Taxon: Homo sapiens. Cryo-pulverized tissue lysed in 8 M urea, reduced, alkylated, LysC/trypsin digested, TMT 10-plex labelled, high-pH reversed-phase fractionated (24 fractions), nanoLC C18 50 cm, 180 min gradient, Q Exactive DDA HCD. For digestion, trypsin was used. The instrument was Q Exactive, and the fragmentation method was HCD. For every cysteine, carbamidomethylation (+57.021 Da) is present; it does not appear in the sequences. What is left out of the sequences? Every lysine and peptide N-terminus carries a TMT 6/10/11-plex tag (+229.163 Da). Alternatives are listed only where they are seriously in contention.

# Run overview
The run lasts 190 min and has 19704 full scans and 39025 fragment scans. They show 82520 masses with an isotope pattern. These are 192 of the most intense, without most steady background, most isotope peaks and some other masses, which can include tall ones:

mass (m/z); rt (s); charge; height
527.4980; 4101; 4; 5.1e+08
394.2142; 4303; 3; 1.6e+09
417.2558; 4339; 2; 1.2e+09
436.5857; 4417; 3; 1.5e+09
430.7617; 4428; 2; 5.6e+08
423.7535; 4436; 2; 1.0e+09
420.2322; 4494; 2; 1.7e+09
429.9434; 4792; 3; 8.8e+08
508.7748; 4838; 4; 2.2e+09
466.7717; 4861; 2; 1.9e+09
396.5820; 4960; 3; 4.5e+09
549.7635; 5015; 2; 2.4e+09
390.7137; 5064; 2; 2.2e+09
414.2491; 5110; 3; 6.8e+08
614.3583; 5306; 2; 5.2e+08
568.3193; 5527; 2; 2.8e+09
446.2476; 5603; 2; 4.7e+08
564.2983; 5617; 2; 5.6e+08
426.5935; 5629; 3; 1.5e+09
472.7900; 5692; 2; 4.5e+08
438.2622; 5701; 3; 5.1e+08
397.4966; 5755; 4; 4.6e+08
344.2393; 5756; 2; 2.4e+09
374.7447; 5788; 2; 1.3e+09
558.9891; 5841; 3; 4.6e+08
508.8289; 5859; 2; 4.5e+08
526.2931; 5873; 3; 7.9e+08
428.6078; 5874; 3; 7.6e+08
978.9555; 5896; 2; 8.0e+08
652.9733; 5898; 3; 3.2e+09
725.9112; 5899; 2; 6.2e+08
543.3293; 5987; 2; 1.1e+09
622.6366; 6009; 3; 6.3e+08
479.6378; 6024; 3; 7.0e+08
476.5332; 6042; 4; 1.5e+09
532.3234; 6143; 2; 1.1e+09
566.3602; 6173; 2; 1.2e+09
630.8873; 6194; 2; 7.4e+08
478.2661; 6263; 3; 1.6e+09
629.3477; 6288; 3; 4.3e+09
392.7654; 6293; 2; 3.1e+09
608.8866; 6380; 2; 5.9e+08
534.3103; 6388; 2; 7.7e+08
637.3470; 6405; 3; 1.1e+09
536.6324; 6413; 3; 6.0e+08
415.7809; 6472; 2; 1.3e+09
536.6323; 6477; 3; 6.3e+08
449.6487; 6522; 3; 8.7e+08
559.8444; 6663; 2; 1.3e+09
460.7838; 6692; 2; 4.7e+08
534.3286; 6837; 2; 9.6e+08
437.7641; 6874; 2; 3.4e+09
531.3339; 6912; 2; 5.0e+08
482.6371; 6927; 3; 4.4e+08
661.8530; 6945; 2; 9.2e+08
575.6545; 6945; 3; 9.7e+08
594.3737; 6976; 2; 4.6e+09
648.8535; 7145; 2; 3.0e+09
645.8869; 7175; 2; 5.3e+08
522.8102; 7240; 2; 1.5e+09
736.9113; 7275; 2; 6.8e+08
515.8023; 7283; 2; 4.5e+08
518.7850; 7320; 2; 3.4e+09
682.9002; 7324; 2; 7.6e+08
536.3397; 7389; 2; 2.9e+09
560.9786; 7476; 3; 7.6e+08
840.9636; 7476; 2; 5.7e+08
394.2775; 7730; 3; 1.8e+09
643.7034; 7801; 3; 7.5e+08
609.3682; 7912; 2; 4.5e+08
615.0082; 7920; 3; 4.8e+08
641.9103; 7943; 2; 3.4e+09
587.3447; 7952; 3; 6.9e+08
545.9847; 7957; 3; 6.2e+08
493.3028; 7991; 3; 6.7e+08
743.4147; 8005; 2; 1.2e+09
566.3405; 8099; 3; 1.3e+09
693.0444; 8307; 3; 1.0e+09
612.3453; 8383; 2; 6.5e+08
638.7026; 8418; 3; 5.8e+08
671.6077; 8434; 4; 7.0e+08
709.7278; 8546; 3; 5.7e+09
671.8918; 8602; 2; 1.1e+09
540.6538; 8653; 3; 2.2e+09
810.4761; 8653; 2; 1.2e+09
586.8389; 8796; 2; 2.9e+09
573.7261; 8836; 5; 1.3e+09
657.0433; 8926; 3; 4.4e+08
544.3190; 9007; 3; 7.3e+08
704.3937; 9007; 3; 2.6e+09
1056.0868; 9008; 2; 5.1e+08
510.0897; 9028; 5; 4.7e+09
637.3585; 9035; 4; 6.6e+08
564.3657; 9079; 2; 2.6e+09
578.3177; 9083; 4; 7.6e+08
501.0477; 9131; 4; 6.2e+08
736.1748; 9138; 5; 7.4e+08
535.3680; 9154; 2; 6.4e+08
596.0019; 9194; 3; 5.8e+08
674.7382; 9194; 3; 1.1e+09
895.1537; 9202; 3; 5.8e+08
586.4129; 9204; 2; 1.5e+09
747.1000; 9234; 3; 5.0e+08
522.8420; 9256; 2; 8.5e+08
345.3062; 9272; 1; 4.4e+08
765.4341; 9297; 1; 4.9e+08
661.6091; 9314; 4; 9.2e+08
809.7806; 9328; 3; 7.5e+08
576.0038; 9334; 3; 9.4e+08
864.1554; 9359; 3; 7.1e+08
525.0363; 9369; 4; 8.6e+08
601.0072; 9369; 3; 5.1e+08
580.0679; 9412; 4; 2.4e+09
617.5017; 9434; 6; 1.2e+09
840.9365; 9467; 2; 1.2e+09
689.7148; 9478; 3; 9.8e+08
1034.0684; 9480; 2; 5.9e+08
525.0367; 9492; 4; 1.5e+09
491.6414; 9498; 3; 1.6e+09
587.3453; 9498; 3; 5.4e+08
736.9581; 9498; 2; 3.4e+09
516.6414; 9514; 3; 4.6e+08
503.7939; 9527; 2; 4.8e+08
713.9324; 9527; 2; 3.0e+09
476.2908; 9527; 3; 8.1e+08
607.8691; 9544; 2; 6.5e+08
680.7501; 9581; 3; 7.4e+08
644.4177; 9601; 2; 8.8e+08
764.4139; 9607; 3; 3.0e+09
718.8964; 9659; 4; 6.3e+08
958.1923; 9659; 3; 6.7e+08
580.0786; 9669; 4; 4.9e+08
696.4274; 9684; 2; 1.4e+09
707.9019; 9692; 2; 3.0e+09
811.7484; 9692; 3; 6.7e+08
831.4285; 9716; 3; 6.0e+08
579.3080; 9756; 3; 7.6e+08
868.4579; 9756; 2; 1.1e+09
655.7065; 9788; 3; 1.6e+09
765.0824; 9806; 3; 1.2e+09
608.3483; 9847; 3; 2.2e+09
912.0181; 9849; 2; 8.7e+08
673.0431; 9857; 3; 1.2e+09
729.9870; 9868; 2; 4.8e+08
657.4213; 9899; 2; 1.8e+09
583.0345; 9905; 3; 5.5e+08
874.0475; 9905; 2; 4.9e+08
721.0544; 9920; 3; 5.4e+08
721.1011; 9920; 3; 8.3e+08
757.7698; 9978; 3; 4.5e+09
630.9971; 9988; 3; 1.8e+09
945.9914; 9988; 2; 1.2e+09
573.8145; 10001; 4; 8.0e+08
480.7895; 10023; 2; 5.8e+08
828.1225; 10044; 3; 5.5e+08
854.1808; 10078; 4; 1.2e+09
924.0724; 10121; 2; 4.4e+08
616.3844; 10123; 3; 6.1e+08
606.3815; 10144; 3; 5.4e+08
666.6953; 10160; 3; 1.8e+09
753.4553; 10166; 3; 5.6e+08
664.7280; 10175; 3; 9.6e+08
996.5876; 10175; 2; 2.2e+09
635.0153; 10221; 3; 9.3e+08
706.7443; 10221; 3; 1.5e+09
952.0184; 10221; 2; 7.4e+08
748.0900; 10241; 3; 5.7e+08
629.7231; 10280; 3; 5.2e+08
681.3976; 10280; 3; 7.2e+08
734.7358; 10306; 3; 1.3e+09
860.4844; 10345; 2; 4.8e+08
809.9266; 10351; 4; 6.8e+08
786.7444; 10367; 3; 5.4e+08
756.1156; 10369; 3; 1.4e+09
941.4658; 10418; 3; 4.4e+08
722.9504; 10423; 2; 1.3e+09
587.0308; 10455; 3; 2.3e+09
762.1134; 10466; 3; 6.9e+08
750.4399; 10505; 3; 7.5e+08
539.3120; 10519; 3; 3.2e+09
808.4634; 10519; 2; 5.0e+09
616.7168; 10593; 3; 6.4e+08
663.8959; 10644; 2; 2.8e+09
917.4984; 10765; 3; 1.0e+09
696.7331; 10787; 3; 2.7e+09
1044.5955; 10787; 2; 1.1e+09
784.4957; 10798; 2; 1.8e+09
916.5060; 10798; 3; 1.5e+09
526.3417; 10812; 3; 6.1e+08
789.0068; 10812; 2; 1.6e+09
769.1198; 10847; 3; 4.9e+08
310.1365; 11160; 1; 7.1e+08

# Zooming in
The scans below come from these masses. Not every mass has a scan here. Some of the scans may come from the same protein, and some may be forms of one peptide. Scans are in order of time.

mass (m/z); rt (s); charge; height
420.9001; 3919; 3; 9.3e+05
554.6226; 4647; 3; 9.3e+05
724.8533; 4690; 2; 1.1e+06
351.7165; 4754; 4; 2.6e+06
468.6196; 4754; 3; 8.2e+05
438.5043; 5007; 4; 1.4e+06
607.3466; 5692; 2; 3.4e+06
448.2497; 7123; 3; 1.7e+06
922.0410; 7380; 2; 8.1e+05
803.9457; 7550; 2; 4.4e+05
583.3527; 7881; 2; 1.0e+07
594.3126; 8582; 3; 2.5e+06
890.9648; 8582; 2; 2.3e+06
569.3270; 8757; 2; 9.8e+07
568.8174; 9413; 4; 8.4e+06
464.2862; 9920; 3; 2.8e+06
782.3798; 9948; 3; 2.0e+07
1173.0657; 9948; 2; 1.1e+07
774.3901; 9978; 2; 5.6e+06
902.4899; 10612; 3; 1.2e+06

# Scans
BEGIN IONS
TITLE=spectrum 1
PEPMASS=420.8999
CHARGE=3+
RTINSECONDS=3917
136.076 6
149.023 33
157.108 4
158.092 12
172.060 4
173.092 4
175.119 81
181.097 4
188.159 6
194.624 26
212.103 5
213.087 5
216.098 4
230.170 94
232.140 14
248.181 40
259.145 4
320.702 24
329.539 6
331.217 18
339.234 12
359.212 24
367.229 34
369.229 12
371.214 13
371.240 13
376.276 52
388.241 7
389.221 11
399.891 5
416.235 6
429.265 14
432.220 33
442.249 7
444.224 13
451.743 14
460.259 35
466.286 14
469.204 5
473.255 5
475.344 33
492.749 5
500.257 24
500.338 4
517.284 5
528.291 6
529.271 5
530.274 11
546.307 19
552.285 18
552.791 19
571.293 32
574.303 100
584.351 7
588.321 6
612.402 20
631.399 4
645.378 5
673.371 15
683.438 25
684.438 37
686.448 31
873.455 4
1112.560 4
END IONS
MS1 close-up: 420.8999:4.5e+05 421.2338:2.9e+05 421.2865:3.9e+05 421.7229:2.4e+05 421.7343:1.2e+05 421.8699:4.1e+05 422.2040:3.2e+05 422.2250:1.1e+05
What each peak is: 157.108 (y1-H2O); 158.092 (y1-NH3); 175.119 (y1); 194.624 (y3++); 230.170 (tag ion); 259.145 (y4++); 331.217 (y2); 359.212 (b1); 371.214 (y3-NH3); 388.241 (y3); 442.249 (b2-H2O); 451.743 (y8++); 460.259 (b2); 500.257 (y4-NH3); 517.284 (y4); 546.307 (a3); 571.293 (y5-NH3); 574.303 (b3); 588.321 (y5); 645.378 (a4); 673.371 (b4); 873.455 (b6)
First choice: ETNVAEGRR, probability 0.99
Source protein: Matrix-remodeling-associated protein 5 (MXRA5, Q9NR99)

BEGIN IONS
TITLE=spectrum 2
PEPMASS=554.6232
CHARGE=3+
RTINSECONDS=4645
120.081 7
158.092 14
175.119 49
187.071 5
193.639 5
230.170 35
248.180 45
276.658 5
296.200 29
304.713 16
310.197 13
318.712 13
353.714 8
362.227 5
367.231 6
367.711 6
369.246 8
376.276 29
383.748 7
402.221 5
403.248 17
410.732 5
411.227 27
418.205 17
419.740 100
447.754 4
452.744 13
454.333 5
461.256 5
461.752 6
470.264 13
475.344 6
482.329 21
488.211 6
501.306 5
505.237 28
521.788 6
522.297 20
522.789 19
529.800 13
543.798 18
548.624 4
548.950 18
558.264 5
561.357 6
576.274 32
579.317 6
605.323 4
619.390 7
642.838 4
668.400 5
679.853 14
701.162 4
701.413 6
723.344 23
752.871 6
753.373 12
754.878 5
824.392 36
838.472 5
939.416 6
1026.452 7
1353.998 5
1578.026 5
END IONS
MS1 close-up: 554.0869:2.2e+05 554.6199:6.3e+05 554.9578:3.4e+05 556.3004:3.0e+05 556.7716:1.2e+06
What each peak is: 120.081 (imm F); 158.092 (y1-NH3); 175.119 (y1); 187.071 (GE internal); 193.639 (b1++); 230.170 (tag ion); 310.197 (b3-NH3++); 318.712 (b3++); 353.714 (b4-NH3++); 362.227 (b4++); 410.732 (b5-H2O++); 411.227 (b5-NH3++); 418.205 (y4); 419.740 (b5++); 461.256 (b6-H2O++); 461.752 (b6-NH3++); 470.264 (b6++); 482.329 (b2-NH3); 488.211 (y5-NH3); 505.237 (y5); 543.798 (b7++); 548.624 (precursor-H2O+++); 548.950 (precursor-NH3+++); 558.264 (y6-H2O); 576.274 (y6); 579.317 (b8++); 619.390 (b3-NH3); 679.853 (b11++); 723.344 (y7); 824.392 (y8); 838.472 (b5); 939.416 (y9); 1026.452 (y10)
First choice: RIHSDTFASGGER, probability 0.99
Source protein: TGF-beta-activated kinase 1 and MAP3K7-binding protein 1 (TAB1, Q15750)

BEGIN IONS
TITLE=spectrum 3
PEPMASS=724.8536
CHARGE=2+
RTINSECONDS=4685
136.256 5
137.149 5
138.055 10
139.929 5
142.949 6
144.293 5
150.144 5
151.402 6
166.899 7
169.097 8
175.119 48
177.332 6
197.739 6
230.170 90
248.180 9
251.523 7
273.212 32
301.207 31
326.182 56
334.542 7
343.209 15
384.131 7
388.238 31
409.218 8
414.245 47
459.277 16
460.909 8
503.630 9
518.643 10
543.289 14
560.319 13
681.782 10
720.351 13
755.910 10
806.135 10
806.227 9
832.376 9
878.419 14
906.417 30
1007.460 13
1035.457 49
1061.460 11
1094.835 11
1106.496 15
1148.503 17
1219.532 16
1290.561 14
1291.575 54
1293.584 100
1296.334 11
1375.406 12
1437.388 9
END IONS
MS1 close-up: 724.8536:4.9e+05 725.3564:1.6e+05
What each peak is: 169.097 (AP internal); 175.119 (y1); 230.170 (tag ion); 273.212 (a1); 301.207 (b1); 326.182 (y3-NH3); 343.209 (y3); 388.238 (b2); 414.245 (y4); 459.277 (b3); 543.289 (y5); 560.319 (b4); 720.351 (b5); 878.419 (a7); 906.417 (b7); 1007.460 (a8); 1035.457 (b8); 1061.460 (y10); 1106.496 (b9); 1148.503 (y11)
First choice: ASATCGEEAPAR, probability 0.99
Source protein: Laminin subunit alpha-5 (LAMA5, O15230)

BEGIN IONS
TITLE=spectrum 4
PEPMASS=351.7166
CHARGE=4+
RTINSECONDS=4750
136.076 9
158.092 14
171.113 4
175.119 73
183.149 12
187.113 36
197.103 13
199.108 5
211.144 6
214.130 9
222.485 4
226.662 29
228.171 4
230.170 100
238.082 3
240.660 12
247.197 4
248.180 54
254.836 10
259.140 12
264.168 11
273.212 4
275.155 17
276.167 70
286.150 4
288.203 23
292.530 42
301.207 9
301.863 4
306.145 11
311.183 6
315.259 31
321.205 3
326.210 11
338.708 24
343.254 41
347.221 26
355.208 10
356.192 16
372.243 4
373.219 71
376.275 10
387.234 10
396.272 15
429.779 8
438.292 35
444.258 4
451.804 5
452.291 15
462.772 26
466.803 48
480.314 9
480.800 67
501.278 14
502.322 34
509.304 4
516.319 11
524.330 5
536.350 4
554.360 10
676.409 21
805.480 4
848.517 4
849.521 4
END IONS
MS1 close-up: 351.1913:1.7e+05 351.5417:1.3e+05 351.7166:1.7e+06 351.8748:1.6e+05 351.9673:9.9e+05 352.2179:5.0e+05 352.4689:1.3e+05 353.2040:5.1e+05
What each peak is: 158.092 (y1-NH3); 171.113 (LG internal); 175.119 (y1); 183.149 (PL-CO internal); 187.113 (y3++); 199.108 (PT internal); 211.144 (PL internal); 214.130 (GR internal); 230.170 (tag ion); 240.660 (b2++); 259.140 (y2-NH3); 264.168 (b5+++); 276.167 (y2); 301.863 (b6+++); 311.183 (GRP internal); 315.259 (a1); 338.708 (b4-NH3++); 343.254 (b1); 347.221 (b4++); 355.208 (y3-H2O); 356.192 (y3-NH3); 373.219 (y3); 387.234 (b5-NH3++); 444.258 (y4); 452.291 (b6++); 462.772 (y9++); 480.314 (b2); 480.800 (b7++); 501.278 (y5); 516.319 (b8++); 676.409 (b4-NH3)
First choice: LHGRPLGAPTR, probability 0.99
Source protein: Laminin subunit alpha-5 (LAMA5, O15230)

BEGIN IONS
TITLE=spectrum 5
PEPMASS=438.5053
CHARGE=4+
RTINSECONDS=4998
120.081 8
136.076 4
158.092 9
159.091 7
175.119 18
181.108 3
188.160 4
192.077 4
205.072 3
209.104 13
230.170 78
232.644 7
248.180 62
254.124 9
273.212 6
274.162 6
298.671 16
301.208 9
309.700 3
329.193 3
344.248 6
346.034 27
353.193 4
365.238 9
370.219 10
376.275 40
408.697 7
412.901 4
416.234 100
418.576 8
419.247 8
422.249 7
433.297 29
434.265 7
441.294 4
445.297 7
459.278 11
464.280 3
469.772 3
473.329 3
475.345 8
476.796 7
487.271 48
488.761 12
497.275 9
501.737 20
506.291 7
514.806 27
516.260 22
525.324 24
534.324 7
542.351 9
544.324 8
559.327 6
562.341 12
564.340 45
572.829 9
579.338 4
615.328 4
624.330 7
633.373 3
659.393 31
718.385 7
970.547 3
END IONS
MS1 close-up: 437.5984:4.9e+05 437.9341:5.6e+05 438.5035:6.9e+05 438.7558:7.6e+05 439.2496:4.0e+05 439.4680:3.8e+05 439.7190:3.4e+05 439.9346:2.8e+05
What each peak is: 181.108 (AH-CO internal); 209.104 (AH internal); 230.170 (tag ion); 273.212 (a1); 301.208 (b1); 370.219 (VNR internal); 376.275 (y1); 416.234 (b2); 422.249 (y9+++); 433.297 (y2); 459.278 (a3); 487.271 (b3); 488.761 (b7-NH3++); 497.275 (b7++); 506.291 (y7-NH3++); 514.806 (y7++); 544.324 (y3-H2O); 562.341 (y3); 564.340 (y8++); 624.330 (b4); 659.393 (y4)
First choice: ADAHVNRVPEGK, probability 0.99
Source protein: GRAM domain-containing protein 2B (GRAMD2B, Q96HH9)

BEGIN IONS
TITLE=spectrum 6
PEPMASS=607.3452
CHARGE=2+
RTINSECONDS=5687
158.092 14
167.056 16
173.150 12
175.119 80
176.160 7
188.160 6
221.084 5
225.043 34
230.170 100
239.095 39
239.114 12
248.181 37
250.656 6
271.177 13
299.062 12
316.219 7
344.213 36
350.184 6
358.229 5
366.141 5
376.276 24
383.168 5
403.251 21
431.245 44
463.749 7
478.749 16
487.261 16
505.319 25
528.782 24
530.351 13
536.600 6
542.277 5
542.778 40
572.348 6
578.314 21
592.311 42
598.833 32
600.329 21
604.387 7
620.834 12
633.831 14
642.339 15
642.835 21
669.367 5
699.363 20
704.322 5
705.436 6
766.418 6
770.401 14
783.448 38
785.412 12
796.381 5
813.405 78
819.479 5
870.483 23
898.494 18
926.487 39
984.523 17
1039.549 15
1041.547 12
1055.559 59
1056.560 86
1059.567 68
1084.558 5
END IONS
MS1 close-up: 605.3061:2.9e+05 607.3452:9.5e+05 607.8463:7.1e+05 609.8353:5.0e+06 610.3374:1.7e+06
What each peak is: 158.092 (y1-NH3); 175.119 (y1); 230.170 (tag ion); 271.177 (y2-NH3); 316.219 (a1); 344.213 (b1); 383.168 (PNGN internal); 403.251 (a2); 431.245 (b2); 572.348 (y5); 598.833 (precursor-NH3++); 642.339 (b4); 669.367 (y6-NH3); 699.363 (b5); 766.418 (y7-NH3); 783.448 (y7); 785.412 (a6); 796.381 (b6-NH3); 813.405 (b6); 870.483 (y8); 898.494 (a7); 926.487 (b7)
First choice: NSPNGNLIR, probability 0.99
Source protein: Cohesin subunit SA-1 (STAG1, Q8WVM7)

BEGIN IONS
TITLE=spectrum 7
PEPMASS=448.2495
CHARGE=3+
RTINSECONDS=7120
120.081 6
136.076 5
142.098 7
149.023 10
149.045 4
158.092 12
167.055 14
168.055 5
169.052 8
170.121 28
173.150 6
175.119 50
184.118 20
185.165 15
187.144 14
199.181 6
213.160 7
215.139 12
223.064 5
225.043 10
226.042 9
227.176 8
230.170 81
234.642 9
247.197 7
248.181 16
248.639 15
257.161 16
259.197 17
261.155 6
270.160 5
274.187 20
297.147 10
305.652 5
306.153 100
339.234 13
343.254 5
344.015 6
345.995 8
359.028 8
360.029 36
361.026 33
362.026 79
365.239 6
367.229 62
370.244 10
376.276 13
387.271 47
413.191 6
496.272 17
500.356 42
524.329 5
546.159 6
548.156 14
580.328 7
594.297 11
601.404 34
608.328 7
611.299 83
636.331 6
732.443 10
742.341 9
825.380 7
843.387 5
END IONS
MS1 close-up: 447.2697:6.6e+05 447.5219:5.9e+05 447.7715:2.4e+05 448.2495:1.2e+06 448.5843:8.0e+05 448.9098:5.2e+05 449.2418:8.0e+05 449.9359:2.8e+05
What each peak is: 158.092 (y1-NH3); 175.119 (y1); 184.118 (b1++); 185.165 (LV-CO internal); 187.144 (TL-CO internal); 199.181 (LL-CO internal); 213.160 (LV internal); 215.139 (TL internal); 227.176 (LL internal); 230.170 (tag ion); 248.639 (b2++); 257.161 (y2-NH3); 274.187 (y2); 297.147 (b3-H2O++); 306.153 (b3++); 339.234 (a1); 367.229 (b1); 370.244 (y3-NH3); 387.271 (y3); 413.191 (b5-H2O++); 496.272 (b2); 500.356 (y4); 601.404 (y5); 611.299 (b3); 732.443 (y6); 742.341 (b4); 825.380 (b5-H2O); 843.387 (b5)
First choice: HEDMTLLVR, probability 0.99
Source protein: TGF-beta-activated kinase 1 and MAP3K7-binding protein 1 (TAB1, Q15750)

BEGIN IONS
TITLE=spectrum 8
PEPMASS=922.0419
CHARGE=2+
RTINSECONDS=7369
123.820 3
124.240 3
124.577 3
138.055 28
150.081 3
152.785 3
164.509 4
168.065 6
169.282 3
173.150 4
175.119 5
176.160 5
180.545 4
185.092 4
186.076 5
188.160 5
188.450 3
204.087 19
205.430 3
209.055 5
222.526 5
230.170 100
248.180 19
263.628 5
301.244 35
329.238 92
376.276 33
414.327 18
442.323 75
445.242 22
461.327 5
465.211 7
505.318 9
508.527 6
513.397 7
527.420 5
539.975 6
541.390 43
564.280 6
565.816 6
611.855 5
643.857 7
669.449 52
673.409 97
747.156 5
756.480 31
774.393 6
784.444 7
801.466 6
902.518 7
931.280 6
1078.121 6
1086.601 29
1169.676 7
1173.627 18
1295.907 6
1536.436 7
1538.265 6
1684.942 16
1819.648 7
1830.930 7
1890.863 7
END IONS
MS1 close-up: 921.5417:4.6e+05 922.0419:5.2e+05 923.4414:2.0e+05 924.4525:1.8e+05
What each peak is: 185.092 (SP internal); 230.170 (tag ion); 301.244 (a1); 329.238 (b1); 376.276 (y1); 414.327 (a2); 442.323 (b2); 505.318 (y2); 513.397 (a3); 541.390 (b3); 669.449 (b4); 673.409 (y4); 756.480 (b5); 784.444 (y5-NH3); 801.466 (y5); 902.518 (y6); 1086.601 (y8); 1169.676 (b9); 1173.627 (y9)
First choice: VLVQSPSTQPAEK picked at isotope +1, probability 0.99
Source protein: Matrix-remodeling-associated protein 5 (MXRA5, Q9NR99)

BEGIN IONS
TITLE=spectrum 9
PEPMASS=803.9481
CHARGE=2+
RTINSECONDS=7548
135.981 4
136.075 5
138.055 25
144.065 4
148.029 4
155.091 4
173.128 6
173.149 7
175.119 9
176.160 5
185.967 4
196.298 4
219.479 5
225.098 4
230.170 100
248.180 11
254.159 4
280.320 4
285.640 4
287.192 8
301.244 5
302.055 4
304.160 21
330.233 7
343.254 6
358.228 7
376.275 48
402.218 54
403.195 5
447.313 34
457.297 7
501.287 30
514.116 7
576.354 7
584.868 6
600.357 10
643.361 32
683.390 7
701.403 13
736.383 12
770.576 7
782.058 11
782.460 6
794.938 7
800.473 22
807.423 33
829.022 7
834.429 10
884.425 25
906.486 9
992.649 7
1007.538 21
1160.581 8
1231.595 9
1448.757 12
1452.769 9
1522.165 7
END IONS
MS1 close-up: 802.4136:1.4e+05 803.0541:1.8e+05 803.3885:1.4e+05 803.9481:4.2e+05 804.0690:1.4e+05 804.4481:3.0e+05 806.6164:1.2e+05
What each peak is: 230.170 (tag ion); 287.192 (b1); 376.275 (y1); 402.218 (b2); 447.313 (y2); 501.287 (b3); 576.354 (y3); 600.357 (b4); 683.390 (b5-H2O); 701.403 (b5); 736.383 (y4); 782.460 (b6-H2O); 794.938 (precursor-H2O++); 800.473 (b6); 807.423 (y5); 906.486 (y6); 1007.538 (y7); 1160.581 (b9)
First choice: GDVVTVACEAK, probability 0.99
Source protein: Matrix-remodeling-associated protein 5 (MXRA5, Q9NR99)

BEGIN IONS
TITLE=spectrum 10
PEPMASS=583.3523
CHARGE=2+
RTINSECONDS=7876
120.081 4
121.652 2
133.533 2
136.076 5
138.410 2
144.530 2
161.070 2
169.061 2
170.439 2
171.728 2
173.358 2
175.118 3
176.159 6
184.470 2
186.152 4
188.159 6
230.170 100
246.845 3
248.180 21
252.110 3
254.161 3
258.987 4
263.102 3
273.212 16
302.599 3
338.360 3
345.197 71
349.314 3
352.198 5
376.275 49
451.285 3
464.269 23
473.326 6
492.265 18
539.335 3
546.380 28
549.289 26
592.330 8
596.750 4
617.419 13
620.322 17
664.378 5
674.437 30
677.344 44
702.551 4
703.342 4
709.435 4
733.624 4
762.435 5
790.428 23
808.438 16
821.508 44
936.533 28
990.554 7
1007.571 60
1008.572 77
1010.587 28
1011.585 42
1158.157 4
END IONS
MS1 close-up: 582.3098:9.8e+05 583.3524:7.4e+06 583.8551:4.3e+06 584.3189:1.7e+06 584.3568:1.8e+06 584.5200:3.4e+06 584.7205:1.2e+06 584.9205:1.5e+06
What each peak is: 120.081 (imm F); 230.170 (tag ion); 345.197 (b1); 376.275 (y1); 464.269 (a2); 492.265 (b2); 546.380 (y3); 549.289 (b3); 592.330 (a4); 617.419 (y4); 620.322 (b4); 674.437 (y5); 677.344 (b5); 762.435 (a6); 790.428 (b6); 821.508 (y6)
First choice: DFGAGLK, probability 0.99
Source protein: Laminin subunit alpha-5 (LAMA5, O15230) (or a close relative)

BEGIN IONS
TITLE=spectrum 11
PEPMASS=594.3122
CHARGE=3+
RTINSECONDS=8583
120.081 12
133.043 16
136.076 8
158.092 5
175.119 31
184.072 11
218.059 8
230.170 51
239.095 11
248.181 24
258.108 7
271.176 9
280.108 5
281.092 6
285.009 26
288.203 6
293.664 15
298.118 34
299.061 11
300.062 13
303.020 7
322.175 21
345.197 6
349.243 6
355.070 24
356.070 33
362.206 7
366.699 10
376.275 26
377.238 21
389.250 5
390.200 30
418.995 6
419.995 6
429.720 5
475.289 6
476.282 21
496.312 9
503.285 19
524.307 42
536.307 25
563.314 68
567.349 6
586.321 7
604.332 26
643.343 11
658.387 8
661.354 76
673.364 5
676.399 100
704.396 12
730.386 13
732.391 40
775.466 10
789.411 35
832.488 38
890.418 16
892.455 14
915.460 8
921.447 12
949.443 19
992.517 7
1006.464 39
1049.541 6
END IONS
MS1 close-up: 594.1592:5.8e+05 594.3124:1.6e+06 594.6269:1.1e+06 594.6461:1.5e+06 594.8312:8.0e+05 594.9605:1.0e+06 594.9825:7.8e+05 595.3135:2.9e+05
What each peak is: 133.043 (imm C(cam)); 158.092 (y1-NH3); 175.119 (y1); 218.059 (GC internal); 230.170 (tag ion); 271.176 (y2-NH3); 288.203 (y2); 362.206 (a1); 389.250 (y3); 390.200 (b1); 475.289 (a2); 476.282 (y4); 503.285 (b2); 563.314 (y5); 586.321 (b3-H2O); 604.332 (b3); 643.343 (b4-H2O); 658.387 (y6-H2O); 661.354 (b4); 676.399 (y6); 704.396 (a5); 732.391 (b5); 775.466 (y7); 789.411 (b6); 832.488 (y8); 921.447 (a7); 949.443 (b7); 992.517 (y9); 1006.464 (b8); 1049.541 (y10)
First choice: CLTGAGCGVLSSTLR, probability 0.99
Source protein: Ribonuclease inhibitor (RNH1, P13489)

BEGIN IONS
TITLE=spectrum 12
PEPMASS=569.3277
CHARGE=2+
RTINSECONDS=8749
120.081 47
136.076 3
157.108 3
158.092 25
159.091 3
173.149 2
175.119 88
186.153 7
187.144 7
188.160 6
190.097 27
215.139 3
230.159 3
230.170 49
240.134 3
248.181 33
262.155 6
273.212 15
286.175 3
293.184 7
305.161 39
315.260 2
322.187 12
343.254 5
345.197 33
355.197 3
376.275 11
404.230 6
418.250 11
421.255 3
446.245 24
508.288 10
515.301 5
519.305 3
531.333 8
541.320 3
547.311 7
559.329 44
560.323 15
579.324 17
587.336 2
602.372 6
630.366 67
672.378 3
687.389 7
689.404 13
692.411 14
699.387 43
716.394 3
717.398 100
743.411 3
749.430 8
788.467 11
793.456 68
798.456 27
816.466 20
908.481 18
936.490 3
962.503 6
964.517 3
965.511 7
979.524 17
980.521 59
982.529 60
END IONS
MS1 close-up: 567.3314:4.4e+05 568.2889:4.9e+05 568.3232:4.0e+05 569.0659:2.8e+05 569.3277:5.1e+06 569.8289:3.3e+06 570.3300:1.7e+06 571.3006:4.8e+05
What each peak is: 120.081 (imm F); 157.108 (y1-H2O); 158.092 (y1-NH3); 175.119 (y1); 187.144 (TL-CO internal); 215.139 (TL internal); 230.170 (tag ion); 286.175 (TLA internal); 305.161 (y2-NH3); 322.187 (y2); 345.197 (b1); 404.230 (y3-NH3); 418.250 (a2); 421.255 (y3); 446.245 (b2); 508.288 (y4); 531.333 (a3); 541.320 (b3-H2O); 559.329 (b3); 560.323 (precursor-H2O++); 579.324 (y5); 602.372 (a4); 630.366 (b4); 689.404 (a5); 692.411 (y6); 699.387 (b5-H2O); 717.398 (b5); 788.467 (a6); 793.456 (y7); 798.456 (b6-H2O); 816.466 (b6)
First choice: DTLASVFR, probability 0.99
Source protein: Laminin subunit alpha-5 (LAMA5, O15230)

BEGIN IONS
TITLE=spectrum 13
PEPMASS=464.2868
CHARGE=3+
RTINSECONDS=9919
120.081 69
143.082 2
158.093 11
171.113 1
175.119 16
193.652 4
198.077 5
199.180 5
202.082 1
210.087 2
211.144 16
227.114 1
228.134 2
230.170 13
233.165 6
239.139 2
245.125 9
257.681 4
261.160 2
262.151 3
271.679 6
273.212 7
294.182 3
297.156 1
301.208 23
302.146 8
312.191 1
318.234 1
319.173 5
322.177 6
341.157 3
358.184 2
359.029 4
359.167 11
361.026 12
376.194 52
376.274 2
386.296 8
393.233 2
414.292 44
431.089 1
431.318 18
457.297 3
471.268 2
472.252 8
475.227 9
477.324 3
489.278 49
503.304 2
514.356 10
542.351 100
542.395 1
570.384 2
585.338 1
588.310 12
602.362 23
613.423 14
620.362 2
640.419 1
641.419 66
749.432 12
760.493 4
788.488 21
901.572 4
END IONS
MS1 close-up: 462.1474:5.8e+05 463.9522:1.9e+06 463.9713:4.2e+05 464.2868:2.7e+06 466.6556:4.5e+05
What each peak is: 120.081 (imm F); 158.093 (y1-NH3); 171.113 (LG internal); 175.119 (y1); 202.082 (GGS internal); 228.134 (QV internal); 230.170 (tag ion); 233.165 (FL-CO internal); 245.125 (y2-NH3); 261.160 (FL internal); 262.151 (y2); 273.212 (a1); 301.208 (b1); 302.146 (y3-NH3); 319.173 (y3); 358.184 (y4-H2O); 359.167 (y4-NH3); 376.194 (y4); 386.296 (a2); 414.292 (b2); 471.268 (y5-H2O); 472.252 (y5-NH3); 489.278 (y5); 514.356 (a3); 542.351 (b3); 585.338 (y6-NH3); 602.362 (y6); 613.423 (a4); 641.419 (b4); 749.432 (y7); 760.493 (a5); 788.488 (b5); 901.572 (b6)
First choice: AIQVFLLGGSR picked at isotope +1, probability 0.99
Source protein: Laminin subunit alpha-5 (LAMA5, O15230)

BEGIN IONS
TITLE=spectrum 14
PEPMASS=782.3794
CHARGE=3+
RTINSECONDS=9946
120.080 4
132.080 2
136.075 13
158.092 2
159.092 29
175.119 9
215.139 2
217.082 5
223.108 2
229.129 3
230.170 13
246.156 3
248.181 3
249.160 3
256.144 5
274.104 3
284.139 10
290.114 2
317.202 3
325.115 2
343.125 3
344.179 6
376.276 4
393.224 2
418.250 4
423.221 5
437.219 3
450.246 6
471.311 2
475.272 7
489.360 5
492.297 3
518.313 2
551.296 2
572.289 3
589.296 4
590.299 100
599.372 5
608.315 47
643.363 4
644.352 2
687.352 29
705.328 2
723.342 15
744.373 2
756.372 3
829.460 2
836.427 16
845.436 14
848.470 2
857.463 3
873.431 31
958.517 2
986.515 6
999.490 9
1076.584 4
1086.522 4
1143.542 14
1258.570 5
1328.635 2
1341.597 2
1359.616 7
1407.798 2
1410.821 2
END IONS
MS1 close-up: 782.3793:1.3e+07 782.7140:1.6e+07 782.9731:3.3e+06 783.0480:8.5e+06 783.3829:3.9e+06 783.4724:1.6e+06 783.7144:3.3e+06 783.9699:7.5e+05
What each peak is: 120.080 (imm F); 136.075 (imm Y); 158.092 (y1-NH3); 159.092 (imm W); 175.119 (y1); 215.139 (LT internal); 217.082 (TD internal); 229.129 (y2-NH3); 230.170 (tag ion); 246.156 (y2); 256.144 (PW-CO internal); 274.104 (TGD internal); 284.139 (PW internal); 317.202 (b1); 393.224 (y3); 418.250 (b2); 450.246 (y4); 475.272 (b3); 551.296 (y5); 572.289 (b4-H2O); 590.299 (b4); 608.315 (y6); 687.352 (b5); 705.328 (y7-H2O); 723.342 (y7); 836.427 (y8); 845.436 (a6); 873.431 (b6); 958.517 (a7); 986.515 (b7); 999.490 (y9); 1086.522 (y10); 1143.542 (y11); 1258.570 (y12); 1328.635 (b11-H2O); 1341.597 (y13-H2O); 1359.616 (y13)
First choice: STGDPWLTDGSYLDGTGFAR, probability 0.99
Source protein: Laminin subunit alpha-5 (LAMA5, O15230)

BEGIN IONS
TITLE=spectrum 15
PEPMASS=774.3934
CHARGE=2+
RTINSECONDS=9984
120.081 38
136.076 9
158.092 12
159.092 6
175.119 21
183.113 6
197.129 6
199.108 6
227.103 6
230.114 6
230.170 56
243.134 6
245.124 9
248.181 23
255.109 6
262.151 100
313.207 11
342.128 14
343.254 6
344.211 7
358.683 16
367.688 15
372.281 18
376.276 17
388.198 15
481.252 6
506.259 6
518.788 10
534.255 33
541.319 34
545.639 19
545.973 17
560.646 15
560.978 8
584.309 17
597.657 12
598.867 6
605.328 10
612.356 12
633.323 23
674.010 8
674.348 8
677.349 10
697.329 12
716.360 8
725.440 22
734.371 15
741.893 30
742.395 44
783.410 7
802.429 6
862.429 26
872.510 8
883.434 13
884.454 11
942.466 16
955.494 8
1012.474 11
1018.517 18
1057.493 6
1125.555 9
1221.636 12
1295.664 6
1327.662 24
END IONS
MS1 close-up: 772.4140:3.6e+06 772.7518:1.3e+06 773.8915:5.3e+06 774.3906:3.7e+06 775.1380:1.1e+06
What each peak is: 120.081 (imm F); 158.092 (y1-NH3); 175.119 (y1); 230.170 (tag ion); 245.124 (y2-NH3); 262.151 (y2); 541.319 (b3-CH4SO); 612.356 (b4-CH4SO); 725.440 (b5-CH4SO); 741.893 (precursor-CH4SO++); 742.395 (precursor-CH4SO++ M+1); 872.510 (b6-CH4SO); 942.466 (y8); 1057.493 (y9); 1221.636 (b9-CH4SO)
First choice: M[Oxidation]IDALFSFDSR picked at isotope +1, probability 0.75; else anything else, probability 0.25
Source protein: Matrix-remodeling-associated protein 5 (MXRA5, Q9NR99), if the peptide is right

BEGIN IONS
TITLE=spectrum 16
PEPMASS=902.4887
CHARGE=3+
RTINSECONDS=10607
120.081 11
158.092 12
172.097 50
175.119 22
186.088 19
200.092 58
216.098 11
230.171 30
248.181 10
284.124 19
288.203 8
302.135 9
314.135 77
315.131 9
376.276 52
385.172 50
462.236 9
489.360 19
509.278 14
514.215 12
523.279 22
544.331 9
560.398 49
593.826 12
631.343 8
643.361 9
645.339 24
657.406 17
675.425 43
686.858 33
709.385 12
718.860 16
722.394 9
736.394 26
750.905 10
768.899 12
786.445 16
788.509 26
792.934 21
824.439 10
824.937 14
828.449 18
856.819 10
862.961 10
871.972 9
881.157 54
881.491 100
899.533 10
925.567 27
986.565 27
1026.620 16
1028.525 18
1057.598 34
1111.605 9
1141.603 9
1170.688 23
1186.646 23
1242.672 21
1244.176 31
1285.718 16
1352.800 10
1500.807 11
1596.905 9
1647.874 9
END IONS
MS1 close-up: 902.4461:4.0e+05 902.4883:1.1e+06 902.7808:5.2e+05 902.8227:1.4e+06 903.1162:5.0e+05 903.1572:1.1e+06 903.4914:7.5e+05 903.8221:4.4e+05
What each peak is: 158.092 (y1-NH3); 175.119 (y1); 230.171 (tag ion); 288.203 (y2); 523.279 (b7++); 544.331 (b3); 645.339 (b9++); 657.406 (y5); 718.860 (b10++); 786.445 (y6); 824.937 (b12++); 881.157 (precursor-CH4SO+++); 881.491 (precursor-CH4SO+++ M+1); 899.533 (y7); 986.565 (y8); 1028.525 (b7-NH3); 1057.598 (y9); 1141.603 (b8-NH3); 1170.688 (y10); 1352.800 (y12-CH4SO)
First choice: NTVSREELMM[Oxidation]VLASLEQLQIR, probability 0.95
Source protein: Laminin subunit alpha-5 (LAMA5, O15230)

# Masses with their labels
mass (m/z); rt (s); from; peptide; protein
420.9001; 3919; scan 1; ETNVAEGRR; MXRA5
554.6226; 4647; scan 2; RIHSDTFASGGER; TAB1
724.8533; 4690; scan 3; ASATCGEEAPAR; LAMA5
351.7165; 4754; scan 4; LHGRPLGAPTR; LAMA5
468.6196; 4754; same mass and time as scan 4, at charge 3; LHGRPLGAPTR; LAMA5
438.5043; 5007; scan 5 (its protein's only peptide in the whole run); ADAHVNRVPEGK; GRAMD2B (rests on one peptide)
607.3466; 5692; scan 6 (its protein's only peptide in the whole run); NSPNGNLIR; STAG1 (rests on one peptide)
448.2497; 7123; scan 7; HEDMTLLVR; TAB1
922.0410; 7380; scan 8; VLVQSPSTQPAEK picked at isotope +1; MXRA5
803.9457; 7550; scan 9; GDVVTVACEAK; MXRA5
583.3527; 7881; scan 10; DFGAGLK; LAMA5 (or a close relative)
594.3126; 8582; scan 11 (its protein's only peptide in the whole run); CLTGAGCGVLSSTLR; RNH1 (rests on one peptide)
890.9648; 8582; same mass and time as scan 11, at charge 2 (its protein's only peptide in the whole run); CLTGAGCGVLSSTLR; RNH1 (rests on one peptide)
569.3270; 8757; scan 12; DTLASVFR; LAMA5
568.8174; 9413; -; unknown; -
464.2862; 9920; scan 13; AIQVFLLGGSR picked at isotope +1; LAMA5
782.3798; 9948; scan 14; STGDPWLTDGSYLDGTGFAR; LAMA5
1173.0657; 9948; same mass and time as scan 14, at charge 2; STGDPWLTDGSYLDGTGFAR; LAMA5
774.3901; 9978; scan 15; M[Oxidation]IDALFSFDSR picked at isotope +1 (uncertain); MXRA5, if the peptide is right
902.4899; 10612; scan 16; NTVSREELMM[Oxidation]VLASLEQLQIR; LAMA5

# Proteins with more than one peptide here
- Scans 1, 8 and 9: 3 peptides of Matrix-remodeling-associated protein 5 (MXRA5, Q9NR99). These scans cover residues 570-582, 755-763 and 2361-2371 of its 2828 residues. Scan 15 may belong here too.
- Scans 2 and 7: 2 peptides of TGF-beta-activated kinase 1 and MAP3K7-binding protein 1 (TAB1, Q15750). These scans cover residues 336-348 and 355-363 of its 504 residues.
- Scans 3, 4, 10, 12, 13, 14 and 16: 7 peptides of Laminin subunit alpha-5 (LAMA5, O15230). These scans cover residues 60-71, 1776-1796, 2435-2442, 2934-2953, 3003-3009, 3026-3036 and 3496-3506 of its 3695 residues. 1 of the peptides could also come from a close relative.